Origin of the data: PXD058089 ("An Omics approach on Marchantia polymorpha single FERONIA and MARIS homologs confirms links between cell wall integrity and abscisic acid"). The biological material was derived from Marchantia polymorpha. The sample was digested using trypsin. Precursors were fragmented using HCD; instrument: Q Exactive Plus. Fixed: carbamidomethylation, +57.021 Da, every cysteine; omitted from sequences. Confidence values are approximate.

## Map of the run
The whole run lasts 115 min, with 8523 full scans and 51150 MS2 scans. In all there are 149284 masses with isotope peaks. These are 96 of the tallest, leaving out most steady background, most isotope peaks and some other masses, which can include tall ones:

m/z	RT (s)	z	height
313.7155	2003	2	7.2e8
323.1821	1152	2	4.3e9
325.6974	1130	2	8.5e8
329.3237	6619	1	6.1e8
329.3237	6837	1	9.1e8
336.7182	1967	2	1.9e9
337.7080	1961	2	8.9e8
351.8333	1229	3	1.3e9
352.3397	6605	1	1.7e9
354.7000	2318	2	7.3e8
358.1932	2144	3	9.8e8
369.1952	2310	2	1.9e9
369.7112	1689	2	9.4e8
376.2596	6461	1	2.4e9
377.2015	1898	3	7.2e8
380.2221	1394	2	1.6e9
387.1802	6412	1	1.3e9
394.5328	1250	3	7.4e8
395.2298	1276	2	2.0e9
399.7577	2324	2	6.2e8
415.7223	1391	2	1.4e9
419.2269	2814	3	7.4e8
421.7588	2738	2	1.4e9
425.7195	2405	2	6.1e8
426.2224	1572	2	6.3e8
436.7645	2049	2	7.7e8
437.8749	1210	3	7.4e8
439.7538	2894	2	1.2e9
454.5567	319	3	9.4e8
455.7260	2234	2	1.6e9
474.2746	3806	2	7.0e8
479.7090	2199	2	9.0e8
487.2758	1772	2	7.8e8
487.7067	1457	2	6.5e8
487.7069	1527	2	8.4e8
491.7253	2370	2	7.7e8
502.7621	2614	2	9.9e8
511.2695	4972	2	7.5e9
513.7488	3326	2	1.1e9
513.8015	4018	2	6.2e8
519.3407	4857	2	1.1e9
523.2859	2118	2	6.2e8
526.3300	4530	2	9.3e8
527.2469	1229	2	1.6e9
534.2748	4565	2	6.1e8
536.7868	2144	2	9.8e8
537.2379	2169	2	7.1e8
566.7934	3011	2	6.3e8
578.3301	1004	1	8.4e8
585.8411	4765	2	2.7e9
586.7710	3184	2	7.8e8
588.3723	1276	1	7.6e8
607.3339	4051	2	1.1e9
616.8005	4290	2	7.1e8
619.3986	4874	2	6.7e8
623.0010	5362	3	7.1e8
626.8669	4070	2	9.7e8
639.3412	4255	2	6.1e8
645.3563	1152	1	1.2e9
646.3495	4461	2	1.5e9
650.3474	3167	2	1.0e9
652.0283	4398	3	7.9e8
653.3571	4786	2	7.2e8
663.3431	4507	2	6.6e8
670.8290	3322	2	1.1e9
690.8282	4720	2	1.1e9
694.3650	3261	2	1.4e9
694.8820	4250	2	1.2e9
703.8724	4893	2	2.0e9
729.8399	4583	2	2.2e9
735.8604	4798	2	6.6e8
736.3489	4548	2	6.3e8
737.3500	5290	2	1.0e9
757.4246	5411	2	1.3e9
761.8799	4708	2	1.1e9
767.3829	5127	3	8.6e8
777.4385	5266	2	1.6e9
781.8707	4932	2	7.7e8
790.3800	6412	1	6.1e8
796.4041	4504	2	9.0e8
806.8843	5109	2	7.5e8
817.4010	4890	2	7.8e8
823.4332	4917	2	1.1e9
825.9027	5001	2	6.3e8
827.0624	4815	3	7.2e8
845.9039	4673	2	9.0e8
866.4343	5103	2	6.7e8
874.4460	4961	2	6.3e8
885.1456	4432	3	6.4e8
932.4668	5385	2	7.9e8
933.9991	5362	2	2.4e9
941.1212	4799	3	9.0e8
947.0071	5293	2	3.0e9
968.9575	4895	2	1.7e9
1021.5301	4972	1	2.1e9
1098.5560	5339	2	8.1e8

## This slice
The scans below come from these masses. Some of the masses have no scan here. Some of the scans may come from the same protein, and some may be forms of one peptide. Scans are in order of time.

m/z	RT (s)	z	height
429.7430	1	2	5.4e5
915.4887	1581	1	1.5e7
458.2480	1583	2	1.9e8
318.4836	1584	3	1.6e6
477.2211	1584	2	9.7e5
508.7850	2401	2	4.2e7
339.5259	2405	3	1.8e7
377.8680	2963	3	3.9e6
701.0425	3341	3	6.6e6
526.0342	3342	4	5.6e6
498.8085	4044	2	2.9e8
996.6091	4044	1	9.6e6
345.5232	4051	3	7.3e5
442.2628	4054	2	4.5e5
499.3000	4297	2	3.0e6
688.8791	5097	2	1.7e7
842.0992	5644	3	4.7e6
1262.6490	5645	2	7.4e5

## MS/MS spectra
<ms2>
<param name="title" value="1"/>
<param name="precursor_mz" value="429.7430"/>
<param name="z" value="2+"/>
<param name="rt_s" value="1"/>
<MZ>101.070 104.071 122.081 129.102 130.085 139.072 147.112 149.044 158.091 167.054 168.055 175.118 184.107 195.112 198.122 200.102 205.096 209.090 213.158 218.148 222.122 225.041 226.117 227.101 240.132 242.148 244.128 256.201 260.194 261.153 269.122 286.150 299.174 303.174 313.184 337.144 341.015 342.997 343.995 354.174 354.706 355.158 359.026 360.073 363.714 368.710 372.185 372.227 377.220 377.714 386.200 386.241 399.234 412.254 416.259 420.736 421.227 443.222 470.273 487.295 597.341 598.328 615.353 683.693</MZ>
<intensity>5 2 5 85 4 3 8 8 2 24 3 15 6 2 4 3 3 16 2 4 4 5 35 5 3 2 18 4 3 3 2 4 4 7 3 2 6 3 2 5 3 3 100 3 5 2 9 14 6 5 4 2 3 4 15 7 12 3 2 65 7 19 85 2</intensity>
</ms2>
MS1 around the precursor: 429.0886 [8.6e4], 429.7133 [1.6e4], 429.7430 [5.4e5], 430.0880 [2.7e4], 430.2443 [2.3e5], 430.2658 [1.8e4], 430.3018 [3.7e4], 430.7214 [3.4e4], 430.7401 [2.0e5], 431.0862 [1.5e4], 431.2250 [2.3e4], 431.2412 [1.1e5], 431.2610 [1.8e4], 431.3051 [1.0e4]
Call: DKQALQR [99%]
Source protein: Uncharacterized protein (AXG93_1409s1230, A0A176WKT2)
Labelled peaks: 101.070 is imm(Q) | 158.091 is y1-NH3 | 175.118 is y1 | 200.102 is int QA | 226.117 is b2-H2O | 227.101 is b2-NH3 | 242.148 is int LQ | 244.128 is b2 | 286.150 is y2-NH3 | 303.174 is y2 | 313.184 is int QAL | 354.174 is b3-H2O | 355.158 is b3-NH3 | 363.714 is y6-NH3^2 | 372.185 is b3 | 372.227 is y6^2 | 399.234 is y3-NH3 | 416.259 is y3 | 420.736 is parent-H2O^2 | 421.227 is parent-NH3^2 | 443.222 is b4 | 470.273 is y4-NH3 | 487.295 is y4 | 598.328 is y5-NH3 | 615.353 is y5

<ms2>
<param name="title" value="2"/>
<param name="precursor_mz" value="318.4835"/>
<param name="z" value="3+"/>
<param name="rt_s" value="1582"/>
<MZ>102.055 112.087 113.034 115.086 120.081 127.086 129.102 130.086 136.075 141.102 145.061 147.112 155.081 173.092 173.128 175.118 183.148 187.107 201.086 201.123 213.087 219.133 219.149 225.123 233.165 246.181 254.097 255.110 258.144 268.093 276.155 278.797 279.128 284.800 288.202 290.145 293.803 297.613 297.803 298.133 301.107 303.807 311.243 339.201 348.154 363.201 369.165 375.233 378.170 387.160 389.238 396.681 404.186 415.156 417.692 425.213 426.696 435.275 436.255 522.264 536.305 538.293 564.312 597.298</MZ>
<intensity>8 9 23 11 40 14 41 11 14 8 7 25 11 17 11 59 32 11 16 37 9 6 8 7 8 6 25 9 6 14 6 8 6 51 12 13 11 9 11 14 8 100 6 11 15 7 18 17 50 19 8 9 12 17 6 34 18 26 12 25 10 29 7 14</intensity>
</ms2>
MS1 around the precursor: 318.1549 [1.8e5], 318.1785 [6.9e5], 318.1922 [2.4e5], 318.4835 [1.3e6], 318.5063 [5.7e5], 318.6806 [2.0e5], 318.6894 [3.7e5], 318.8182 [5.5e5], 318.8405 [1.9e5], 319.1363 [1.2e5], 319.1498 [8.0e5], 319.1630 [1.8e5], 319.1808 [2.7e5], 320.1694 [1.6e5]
Call: TPVENSLR, carrying a calcium ion in place of two protons (+37.947 Da) at an undetermined site [90%]
Source protein: Uncharacterized protein (AXG93_1409s1230, A0A176WKT2)
Labelled peaks: 112.087 is imm(R-NH3) | 175.118 is y1 | 284.800 is y7^3 | 288.202 is y2 | 369.165 is y6-H2O^2 | 375.233 is y3 | 378.170 is y6^2 | 417.692 is y7-H2O^2 | 426.696 is y7^2

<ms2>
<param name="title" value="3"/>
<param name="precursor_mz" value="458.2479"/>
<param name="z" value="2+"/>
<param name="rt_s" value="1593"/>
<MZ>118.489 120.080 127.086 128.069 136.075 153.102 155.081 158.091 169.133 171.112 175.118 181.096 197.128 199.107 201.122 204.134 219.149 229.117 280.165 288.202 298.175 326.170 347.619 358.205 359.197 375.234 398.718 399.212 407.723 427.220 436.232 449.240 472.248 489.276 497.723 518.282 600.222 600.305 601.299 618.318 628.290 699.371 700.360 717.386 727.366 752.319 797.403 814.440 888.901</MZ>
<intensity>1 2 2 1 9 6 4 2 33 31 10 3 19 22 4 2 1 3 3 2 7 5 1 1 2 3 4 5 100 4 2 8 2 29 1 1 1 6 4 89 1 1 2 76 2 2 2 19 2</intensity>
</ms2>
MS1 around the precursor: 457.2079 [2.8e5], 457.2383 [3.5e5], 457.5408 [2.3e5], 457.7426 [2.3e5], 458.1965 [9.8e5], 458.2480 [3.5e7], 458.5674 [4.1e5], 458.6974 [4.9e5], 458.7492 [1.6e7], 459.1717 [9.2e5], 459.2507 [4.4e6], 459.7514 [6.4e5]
Relative to scan 2, the neutral mass is about 37.95 Da lighter. The peaks in common include that scan's y1, y2 and y3. Moved by the same mass, divided by the ion's charge: that scan's y6^2 to 359.197, y7^2 to 407.723.
Call: TPVENSLR [99%]
Source protein: Uncharacterized protein (AXG93_1409s1230, A0A176WKT2)
Labelled peaks: 158.091 is y1-NH3 | 169.133 is int PV-CO | 171.112 is a2 | 175.118 is y1 | 181.096 is b2-H2O | 197.128 is int PV | 199.107 is b2 | 201.122 is int SL | 229.117 is int VE | 280.165 is b3-H2O | 288.202 is y2 | 298.175 is b3 | 326.170 is int PVE | 358.205 is y3-NH3 | 359.197 is y6^2 | 375.234 is y3 | 398.718 is y7-H2O^2 | 399.212 is y7-NH3^2 | 407.723 is y7^2 | 427.220 is b4 | 449.240 is parent-H2O^2 | 472.248 is y4-NH3 | 489.276 is y4 | 600.305 is y5-H2O | 618.318 is y5 | 628.290 is b6 | 699.371 is y6-H2O | 700.360 is y6-NH3 | 717.386 is y6 | 814.440 is y7

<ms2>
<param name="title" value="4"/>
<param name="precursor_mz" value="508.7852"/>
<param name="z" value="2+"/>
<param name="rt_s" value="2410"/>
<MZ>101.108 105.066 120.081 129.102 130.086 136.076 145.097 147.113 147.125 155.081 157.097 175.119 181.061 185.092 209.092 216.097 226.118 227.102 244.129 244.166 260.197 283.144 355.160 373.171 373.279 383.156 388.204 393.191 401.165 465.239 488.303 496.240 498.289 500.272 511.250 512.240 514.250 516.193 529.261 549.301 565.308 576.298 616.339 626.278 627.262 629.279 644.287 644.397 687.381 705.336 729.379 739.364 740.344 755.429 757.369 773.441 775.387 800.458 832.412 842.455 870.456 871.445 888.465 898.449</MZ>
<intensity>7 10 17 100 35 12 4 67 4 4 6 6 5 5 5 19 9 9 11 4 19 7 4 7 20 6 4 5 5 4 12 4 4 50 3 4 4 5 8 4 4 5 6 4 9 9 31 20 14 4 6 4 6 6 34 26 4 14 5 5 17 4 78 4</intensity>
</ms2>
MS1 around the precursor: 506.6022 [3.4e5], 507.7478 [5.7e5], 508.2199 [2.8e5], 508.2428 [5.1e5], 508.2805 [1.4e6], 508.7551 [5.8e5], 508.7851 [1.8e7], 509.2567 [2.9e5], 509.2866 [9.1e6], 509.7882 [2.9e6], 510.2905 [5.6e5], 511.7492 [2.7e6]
Call: KDEGVDLLK [99%]
Source protein: Uncharacterized protein (AXG93_1409s1230, A0A176WKT2)
Labelled peaks: 101.108 is a1 | 129.102 is y1-H2O | 130.086 is y1-NH3 | 147.113 is y1 | 157.097 is int GV | 226.118 is b2-H2O | 227.102 is b2-NH3 | 244.129 is b2 | 260.197 is y2 | 355.160 is b3-H2O | 373.171 is b3 | 373.279 is y3 | 401.165 is int DEGV | 488.303 is y4 | 500.272 is parent-NH3^2 | 511.250 is b5-H2O | 512.240 is b5-NH3 | 529.261 is b5 | 626.278 is b6-H2O | 627.262 is b6-NH3 | 644.287 is b6 | 644.397 is y6 | 729.379 is a7 | 739.364 is b7-H2O | 740.344 is b7-NH3 | 755.429 is y7-H2O | 757.369 is b7 | 773.441 is y7 | 842.455 is a8 | 870.456 is b8 | 871.445 is y8-NH3 | 888.465 is y8

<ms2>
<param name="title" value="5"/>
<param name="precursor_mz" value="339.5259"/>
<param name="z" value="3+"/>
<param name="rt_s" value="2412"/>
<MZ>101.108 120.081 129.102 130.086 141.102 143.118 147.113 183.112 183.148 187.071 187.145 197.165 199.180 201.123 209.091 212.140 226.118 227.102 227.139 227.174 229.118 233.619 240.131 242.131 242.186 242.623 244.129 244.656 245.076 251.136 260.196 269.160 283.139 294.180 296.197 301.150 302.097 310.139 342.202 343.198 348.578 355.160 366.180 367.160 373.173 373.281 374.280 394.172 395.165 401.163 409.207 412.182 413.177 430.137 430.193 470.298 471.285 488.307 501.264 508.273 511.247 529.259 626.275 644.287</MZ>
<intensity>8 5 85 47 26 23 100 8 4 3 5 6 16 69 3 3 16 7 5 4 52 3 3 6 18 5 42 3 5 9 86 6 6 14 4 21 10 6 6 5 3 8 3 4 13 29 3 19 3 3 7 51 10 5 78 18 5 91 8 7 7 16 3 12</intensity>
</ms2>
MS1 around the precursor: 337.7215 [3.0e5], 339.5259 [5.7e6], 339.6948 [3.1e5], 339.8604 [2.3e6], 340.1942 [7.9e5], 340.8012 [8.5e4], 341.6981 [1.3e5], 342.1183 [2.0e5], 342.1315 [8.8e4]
The same neutral mass as scan 4, in a different charge state and at about the same time. Recurring here: that scan's b2, b3, b5, b6, y1, y2, y3 and y4.
Call: KDEGVDLLK [99%]
Source protein: Uncharacterized protein (AXG93_1409s1230, A0A176WKT2)
Labelled peaks: 101.108 is a1 | 129.102 is y1-H2O | 130.086 is y1-NH3 | 147.113 is y1 | 187.071 is int EG | 187.145 is y3^2 | 199.180 is int LL-CO | 201.123 is int DL-CO | 226.118 is b2-H2O | 227.102 is b2-NH3 | 227.174 is int LL | 229.118 is int DL | 242.186 is y2-H2O | 244.129 is b2 | 244.656 is y4^2 | 245.076 is int DE | 260.196 is y2 | 302.097 is int DEG | 342.202 is int DLL | 355.160 is b3-H2O | 373.173 is b3 | 373.281 is y3 | 401.163 is int DEGV | 412.182 is b4-H2O | 430.193 is b4 | 470.298 is y4-H2O | 471.285 is y4-NH3 | 488.307 is y4 | 501.264 is a5 | 511.247 is b5-H2O | 529.259 is b5 | 626.275 is b6-H2O | 644.287 is b6

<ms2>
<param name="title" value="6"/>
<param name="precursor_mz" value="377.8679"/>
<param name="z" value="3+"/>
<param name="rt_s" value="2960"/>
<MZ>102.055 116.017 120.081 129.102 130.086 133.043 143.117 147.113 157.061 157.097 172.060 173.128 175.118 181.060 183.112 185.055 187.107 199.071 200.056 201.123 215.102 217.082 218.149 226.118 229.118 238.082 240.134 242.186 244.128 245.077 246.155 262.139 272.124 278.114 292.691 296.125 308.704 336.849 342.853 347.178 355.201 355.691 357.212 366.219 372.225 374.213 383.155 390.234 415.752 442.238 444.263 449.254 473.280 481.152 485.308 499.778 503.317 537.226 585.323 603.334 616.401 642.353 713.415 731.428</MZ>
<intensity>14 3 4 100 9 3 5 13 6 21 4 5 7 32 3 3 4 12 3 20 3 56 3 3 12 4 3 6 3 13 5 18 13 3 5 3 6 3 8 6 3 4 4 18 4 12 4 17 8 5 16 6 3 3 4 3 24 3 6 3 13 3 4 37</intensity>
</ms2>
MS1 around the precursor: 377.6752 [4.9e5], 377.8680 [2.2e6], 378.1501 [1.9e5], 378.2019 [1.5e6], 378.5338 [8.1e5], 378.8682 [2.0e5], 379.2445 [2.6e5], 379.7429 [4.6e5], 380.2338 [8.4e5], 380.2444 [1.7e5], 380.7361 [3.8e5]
Call: DEGVDLLKDK [99%]
Source protein: Uncharacterized protein (AXG93_1409s1230, A0A176WKT2)
Labelled peaks: 102.055 is imm(E) | 129.102 is y1-H2O | 130.086 is y1-NH3 | 147.113 is y1 | 157.097 is int GV | 187.107 is y3-NH3^2 | 201.123 is int DL-CO | 215.102 is int VD | 217.082 is a2 | 229.118 is int DL | 242.186 is int LK | 244.128 is y2-H2O | 245.077 is b2 | 262.139 is y2 | 272.124 is int GVD | 308.704 is y5^2 | 357.212 is y6-H2O^2 | 366.219 is y6^2 | 372.225 is y3-H2O | 383.155 is b4-H2O | 390.234 is y3 | 415.752 is y7^2 | 444.263 is y8^2 | 485.308 is y4-H2O | 499.778 is y9-H2O^2 | 503.317 is y4 | 616.401 is y5 | 713.415 is y6-H2O | 731.428 is y6

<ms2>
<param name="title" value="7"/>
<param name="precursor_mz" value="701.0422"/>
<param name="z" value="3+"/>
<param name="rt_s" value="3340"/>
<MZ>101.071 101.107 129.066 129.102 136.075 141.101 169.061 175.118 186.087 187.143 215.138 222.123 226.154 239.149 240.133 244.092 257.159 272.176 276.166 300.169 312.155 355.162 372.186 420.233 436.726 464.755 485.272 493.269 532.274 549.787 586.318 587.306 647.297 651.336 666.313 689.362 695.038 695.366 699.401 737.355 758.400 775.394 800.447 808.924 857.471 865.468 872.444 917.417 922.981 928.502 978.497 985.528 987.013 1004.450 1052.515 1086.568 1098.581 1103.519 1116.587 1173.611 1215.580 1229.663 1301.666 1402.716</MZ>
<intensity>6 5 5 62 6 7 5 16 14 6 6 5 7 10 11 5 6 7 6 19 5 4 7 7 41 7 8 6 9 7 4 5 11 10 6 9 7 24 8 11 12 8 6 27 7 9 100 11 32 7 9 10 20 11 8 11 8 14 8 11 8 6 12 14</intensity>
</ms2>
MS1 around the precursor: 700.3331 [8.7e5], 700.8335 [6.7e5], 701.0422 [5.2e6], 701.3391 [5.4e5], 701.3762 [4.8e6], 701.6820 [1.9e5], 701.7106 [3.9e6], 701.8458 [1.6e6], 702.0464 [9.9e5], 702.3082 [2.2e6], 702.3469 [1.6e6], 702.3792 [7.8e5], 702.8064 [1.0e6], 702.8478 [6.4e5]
Call: KQDITITGASTLPKDEVER [99%]
Source protein: Uncharacterized protein (AXG93_1409s1230, A0A176WKT2)
Labelled peaks: 101.071 is imm(Q) | 101.107 is a1 | 129.066 is int GA | 175.118 is y1 | 187.143 is int IT-CO | 215.138 is int IT | 226.154 is int PK | 239.149 is b2-H2O | 240.133 is b2-NH3 | 244.092 is int QD | 257.159 is b2 | 355.162 is b3-NH3 | 372.186 is b3 | 420.233 is b8-H2O^2 | 436.726 is y7^2 | 464.755 is b9^2 | 485.272 is b4 | 493.269 is y8^2 | 532.274 is y4 | 549.787 is b11-H2O^2 | 586.318 is b5 | 587.306 is y10^2 | 647.297 is y5 | 651.336 is y12^2 | 695.038 is parent-H2O^3 | 695.366 is parent-NH3^3 | 699.401 is b6 | 758.400 is y14^2 | 775.394 is y6 | 800.447 is b7 | 808.924 is y15^2 | 857.471 is b8 | 865.468 is y16^2 | 872.444 is y7 | 922.981 is y17^2 | 928.502 is b9 | 978.497 is y18-NH3^2 | 985.528 is y8 | 987.013 is y18^2 | 1086.568 is y9 | 1098.581 is b11-H2O | 1116.587 is b11 | 1173.611 is y10 | 1229.663 is b12 | 1301.666 is y12 | 1402.716 is y13

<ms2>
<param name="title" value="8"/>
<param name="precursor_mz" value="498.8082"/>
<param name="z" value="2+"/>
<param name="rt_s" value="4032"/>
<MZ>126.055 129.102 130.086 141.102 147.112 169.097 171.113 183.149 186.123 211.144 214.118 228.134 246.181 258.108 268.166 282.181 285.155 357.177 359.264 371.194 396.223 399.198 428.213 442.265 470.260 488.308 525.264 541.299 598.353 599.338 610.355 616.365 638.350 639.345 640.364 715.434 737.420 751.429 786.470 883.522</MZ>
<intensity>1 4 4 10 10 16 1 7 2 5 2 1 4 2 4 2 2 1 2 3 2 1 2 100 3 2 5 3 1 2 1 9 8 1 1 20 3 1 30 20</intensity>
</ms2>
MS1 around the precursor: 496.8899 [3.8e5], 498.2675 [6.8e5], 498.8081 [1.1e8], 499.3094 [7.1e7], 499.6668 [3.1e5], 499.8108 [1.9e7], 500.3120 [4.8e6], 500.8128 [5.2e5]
Call: IPAVQELVK [99%]
Source protein: Uncharacterized protein (AXG93_1409s1230, A0A176WKT2)
Labelled peaks: 129.102 is y1-H2O | 130.086 is y1-NH3 | 141.102 is int PA-CO | 147.112 is y1 | 169.097 is int PA | 171.113 is int AV | 183.149 is a2 | 211.144 is b2 | 228.134 is int VQ | 246.181 is y2 | 258.108 is int QE | 268.166 is int PAV | 282.181 is b3 | 357.177 is int VQE | 359.264 is y3 | 371.194 is int QEL | 396.223 is int PAVQ | 428.213 is int AVQE | 442.265 is y8^2 | 470.260 is int VQEL | 488.308 is y4 | 525.264 is int PAVQE | 598.353 is y5-H2O | 599.338 is y5-NH3 | 610.355 is a6 | 616.365 is y5 | 638.350 is b6 | 715.434 is y6 | 751.429 is b7 | 786.470 is y7 | 883.522 is y8

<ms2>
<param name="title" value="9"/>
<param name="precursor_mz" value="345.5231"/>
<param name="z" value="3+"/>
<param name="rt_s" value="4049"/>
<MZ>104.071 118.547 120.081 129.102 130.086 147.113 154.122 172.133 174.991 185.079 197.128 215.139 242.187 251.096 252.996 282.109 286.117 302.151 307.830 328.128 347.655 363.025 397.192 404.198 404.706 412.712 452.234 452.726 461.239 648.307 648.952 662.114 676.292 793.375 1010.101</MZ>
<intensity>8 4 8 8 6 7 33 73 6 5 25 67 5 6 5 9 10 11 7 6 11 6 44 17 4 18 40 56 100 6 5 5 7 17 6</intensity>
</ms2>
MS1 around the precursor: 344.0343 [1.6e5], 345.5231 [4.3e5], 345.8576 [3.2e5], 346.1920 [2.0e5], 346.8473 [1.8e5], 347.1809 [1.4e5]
Compared with scan 8, this peptide measures about 37.95 Da heavier. Recurring here: scan 8's y1. Shifted by that mass, divided by the ion's charge: scan 8's b6 to 676.292, y8^2 to 461.239.
Call: IPAVQELVK with a calcium ion in place of two protons (+37.947 Da); the site is not settled [70%]
Source protein: Uncharacterized protein (AXG93_1409s1230, A0A176WKT2), if the peptide is right
Labelled peaks: 129.102 is y1-H2O | 130.086 is y1-NH3 | 147.113 is y1 | 307.830 is y8^3 | 404.198 is y7-NH3^2 | 412.712 is y7^2 | 452.234 is y8-H2O^2 | 452.726 is y8-NH3^2 | 461.239 is y8^2 | 648.307 is a6 | 676.292 is b6

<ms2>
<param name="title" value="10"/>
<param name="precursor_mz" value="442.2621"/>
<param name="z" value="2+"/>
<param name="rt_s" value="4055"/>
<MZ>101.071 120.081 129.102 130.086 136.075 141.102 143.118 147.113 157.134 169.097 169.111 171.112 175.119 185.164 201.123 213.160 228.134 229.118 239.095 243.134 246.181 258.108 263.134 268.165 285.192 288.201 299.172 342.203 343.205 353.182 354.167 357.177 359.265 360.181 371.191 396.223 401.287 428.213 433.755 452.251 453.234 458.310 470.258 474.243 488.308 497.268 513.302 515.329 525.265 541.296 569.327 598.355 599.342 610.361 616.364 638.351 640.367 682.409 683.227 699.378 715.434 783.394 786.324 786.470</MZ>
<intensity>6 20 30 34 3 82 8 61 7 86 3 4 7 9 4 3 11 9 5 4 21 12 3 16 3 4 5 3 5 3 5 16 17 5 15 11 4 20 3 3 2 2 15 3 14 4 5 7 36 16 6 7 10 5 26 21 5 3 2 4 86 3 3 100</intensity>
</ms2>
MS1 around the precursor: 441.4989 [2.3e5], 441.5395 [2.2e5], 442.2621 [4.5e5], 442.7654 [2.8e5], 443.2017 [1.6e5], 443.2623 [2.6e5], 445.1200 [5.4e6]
Compared with scan 8, this peptide measures about 113.09 Da lighter. Recurring here: that scan's y1, y2, y3, y4, y5, y6 and y7. Moved by the same mass: scan 8's b6 to 525.265 (b5 here), b7 to 638.351 (b6 here).
Call: PAVQELVK [90%]
Source protein: Uncharacterized protein (AXG93_1409s1230, A0A176WKT2)
Labelled peaks: 101.071 is imm(Q) | 129.102 is y1-H2O | 130.086 is y1-NH3 | 141.102 is a2 | 143.118 is int AV-CO | 147.113 is y1 | 169.097 is b2 | 171.112 is int AV | 185.164 is int LV-CO | 213.160 is int LV | 228.134 is int VQ | 243.134 is int EL | 246.181 is y2 | 258.108 is int QE | 268.165 is b3 | 299.172 is int AVQ | 342.203 is int ELV | 353.182 is int QEL-H2O | 357.177 is int VQE | 359.265 is y3 | 371.191 is int QEL | 396.223 is b4 | 428.213 is int AVQE | 433.755 is parent-NH3^2 | 470.258 is int VQEL | 488.308 is y4 | 497.268 is a5 | 525.265 is b5 | 598.355 is y5-H2O | 599.342 is y5-NH3 | 616.364 is y5 | 638.351 is b6 | 715.434 is y6 | 786.470 is y7

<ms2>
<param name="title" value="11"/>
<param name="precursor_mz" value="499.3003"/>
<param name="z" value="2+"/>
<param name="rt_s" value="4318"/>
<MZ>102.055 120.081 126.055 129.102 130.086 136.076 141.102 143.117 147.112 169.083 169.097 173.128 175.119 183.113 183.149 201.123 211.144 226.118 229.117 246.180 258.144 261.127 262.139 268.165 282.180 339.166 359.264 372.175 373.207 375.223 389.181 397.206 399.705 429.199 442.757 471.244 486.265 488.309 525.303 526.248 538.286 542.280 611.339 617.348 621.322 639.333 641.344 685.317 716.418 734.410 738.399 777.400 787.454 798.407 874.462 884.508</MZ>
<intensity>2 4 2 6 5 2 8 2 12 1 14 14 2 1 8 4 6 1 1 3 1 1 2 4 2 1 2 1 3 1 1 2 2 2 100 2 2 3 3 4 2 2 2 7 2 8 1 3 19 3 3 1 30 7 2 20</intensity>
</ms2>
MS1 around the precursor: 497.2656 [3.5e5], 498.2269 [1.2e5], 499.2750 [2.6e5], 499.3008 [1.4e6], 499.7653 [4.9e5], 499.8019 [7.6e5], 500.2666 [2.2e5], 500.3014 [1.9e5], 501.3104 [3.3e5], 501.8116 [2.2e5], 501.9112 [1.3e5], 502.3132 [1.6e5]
Relative to scan 8, this peptide measures about 0.98 Da heavier. The peaks in common include that scan's b2, b3, y1, y2, y3 and y4. Moved by the same mass: that scan's b6 to 639.333, y5 to 617.348, y6 to 716.418, y7 to 787.454, y8 to 884.508.
Call: IPAVQ[+0.9840]ELVK [99%]
Source protein: Uncharacterized protein (AXG93_1409s1230, A0A176WKT2)
Labelled peaks: 102.055 is imm(E) | 129.102 is y1-H2O | 130.086 is y1-NH3 | 141.102 is int PA-CO | 147.112 is y1 | 169.097 is int PA | 183.149 is a2 | 201.123 is int VQ[+0.9840]-CO | 211.144 is b2 | 229.117 is int VQ[+0.9840] | 246.180 is y2 | 268.165 is int PAV | 282.180 is b3 | 359.264 is y3 | 372.175 is int Q[+0.9840]EL | 397.206 is int PAVQ[+0.9840] | 429.199 is int AVQ[+0.9840]E | 442.757 is y8^2 | 471.244 is int VQ[+0.9840]EL | 488.309 is y4 | 526.248 is int PAVQ[+0.9840]E | 611.339 is a6 | 617.348 is y5 | 621.322 is b6-H2O | 639.333 is b6 | 716.418 is y6 | 734.410 is b7-H2O | 787.454 is y7 | 884.508 is y8

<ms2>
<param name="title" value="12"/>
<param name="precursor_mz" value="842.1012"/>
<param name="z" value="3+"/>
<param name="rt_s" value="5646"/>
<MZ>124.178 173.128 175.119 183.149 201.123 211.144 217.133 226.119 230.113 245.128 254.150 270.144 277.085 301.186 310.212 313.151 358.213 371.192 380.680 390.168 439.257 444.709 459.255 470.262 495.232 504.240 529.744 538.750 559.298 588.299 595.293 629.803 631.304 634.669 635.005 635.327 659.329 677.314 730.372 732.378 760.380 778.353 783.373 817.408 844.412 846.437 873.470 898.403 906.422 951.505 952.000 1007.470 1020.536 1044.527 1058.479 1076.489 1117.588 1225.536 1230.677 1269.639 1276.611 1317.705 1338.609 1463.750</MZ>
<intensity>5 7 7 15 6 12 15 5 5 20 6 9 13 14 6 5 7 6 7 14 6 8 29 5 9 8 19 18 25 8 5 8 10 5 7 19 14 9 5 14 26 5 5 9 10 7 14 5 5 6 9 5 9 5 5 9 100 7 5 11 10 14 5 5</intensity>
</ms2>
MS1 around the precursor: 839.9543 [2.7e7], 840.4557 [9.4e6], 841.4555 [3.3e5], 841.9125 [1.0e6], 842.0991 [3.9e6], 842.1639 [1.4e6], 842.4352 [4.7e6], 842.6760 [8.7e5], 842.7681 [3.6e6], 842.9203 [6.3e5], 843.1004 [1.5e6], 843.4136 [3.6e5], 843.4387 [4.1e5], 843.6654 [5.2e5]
Call: M[+15.9949]ELSSLTQTSISLPFITATADGPK [90%]; or M[+15.9949]ELSTLSQTSISLPFITATADGPK [5%]
Source protein: Uncharacterized protein (AXG93_1409s1230, A0A176WKT2)
Labelled peaks (best match): 173.128 is int LS-CO | 183.149 is int LP-CO | 201.123 is int LS | 211.144 is int LP | 217.133 is int PF-CO | 230.113 is int TQ | 245.128 is int PF | 277.085 is b2 | 301.186 is y3 | 358.213 is int LPF | 390.168 is b3 | 559.298 is y11^2 | 588.299 is y6 | 659.329 is y7 | 677.314 is b6 | 760.380 is y8 | 873.470 is y9 | 906.422 is b8 | 1007.470 is b9 | 1020.536 is y10 | 1076.489 is b10-H2O | 1117.588 is y11 | 1230.677 is y12 | 1276.611 is b12-H2O | 1317.705 is y13

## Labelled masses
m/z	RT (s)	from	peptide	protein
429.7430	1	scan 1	DKQALQR	Uncharacterized protein (A0A176WKT2)
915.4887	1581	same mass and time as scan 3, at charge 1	TPVENSLR	Uncharacterized protein (A0A176WKT2)
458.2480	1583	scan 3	TPVENSLR	Uncharacterized protein (A0A176WKT2)
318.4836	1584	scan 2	TPVENSLR with a calcium ion in place of two protons (+37.947 Da); the site is not settled	Uncharacterized protein (A0A176WKT2)
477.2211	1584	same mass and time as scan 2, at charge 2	TPVENSLR + a calcium ion in place of two protons (+37.947 Da) (site open)	Uncharacterized protein (A0A176WKT2)
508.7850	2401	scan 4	KDEGVDLLK	Uncharacterized protein (A0A176WKT2)
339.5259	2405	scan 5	KDEGVDLLK	Uncharacterized protein (A0A176WKT2)
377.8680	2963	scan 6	DEGVDLLKDK	Uncharacterized protein (A0A176WKT2)
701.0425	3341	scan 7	KQDITITGASTLPKDEVER	Uncharacterized protein (A0A176WKT2)
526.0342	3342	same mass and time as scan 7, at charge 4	KQDITITGASTLPKDEVER	Uncharacterized protein (A0A176WKT2)
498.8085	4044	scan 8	IPAVQELVK	Uncharacterized protein (A0A176WKT2)
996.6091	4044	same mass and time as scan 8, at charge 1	IPAVQELVK	Uncharacterized protein (A0A176WKT2)
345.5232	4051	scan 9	IPAVQELVK + a calcium ion in place of two protons (+37.947 Da) (site open) (uncertain)	Uncharacterized protein (A0A176WKT2), if the peptide is right
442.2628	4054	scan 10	PAVQELVK	Uncharacterized protein (A0A176WKT2)
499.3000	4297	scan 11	IPAVQ[+0.9840]ELVK	Uncharacterized protein (A0A176WKT2)
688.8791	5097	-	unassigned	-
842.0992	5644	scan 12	M[+15.9949]ELSSLTQTSISLPFITATADGPK	Uncharacterized protein (A0A176WKT2)
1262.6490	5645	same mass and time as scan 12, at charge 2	M[+15.9949]ELSSLTQTSISLPFITATADGPK	Uncharacterized protein (A0A176WKT2)

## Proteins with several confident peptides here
- Scans 1, 2, 3, 4, 5, 6, 7, 8, 10, 11 and 12: 8 peptides of Uncharacterized protein (AXG93_1409s1230, A0A176WKT2). These scans cover residues 316-331, 341-364, 388-395, 416-424 and 566-584 of its 711 residues. Scan 9 may belong here too.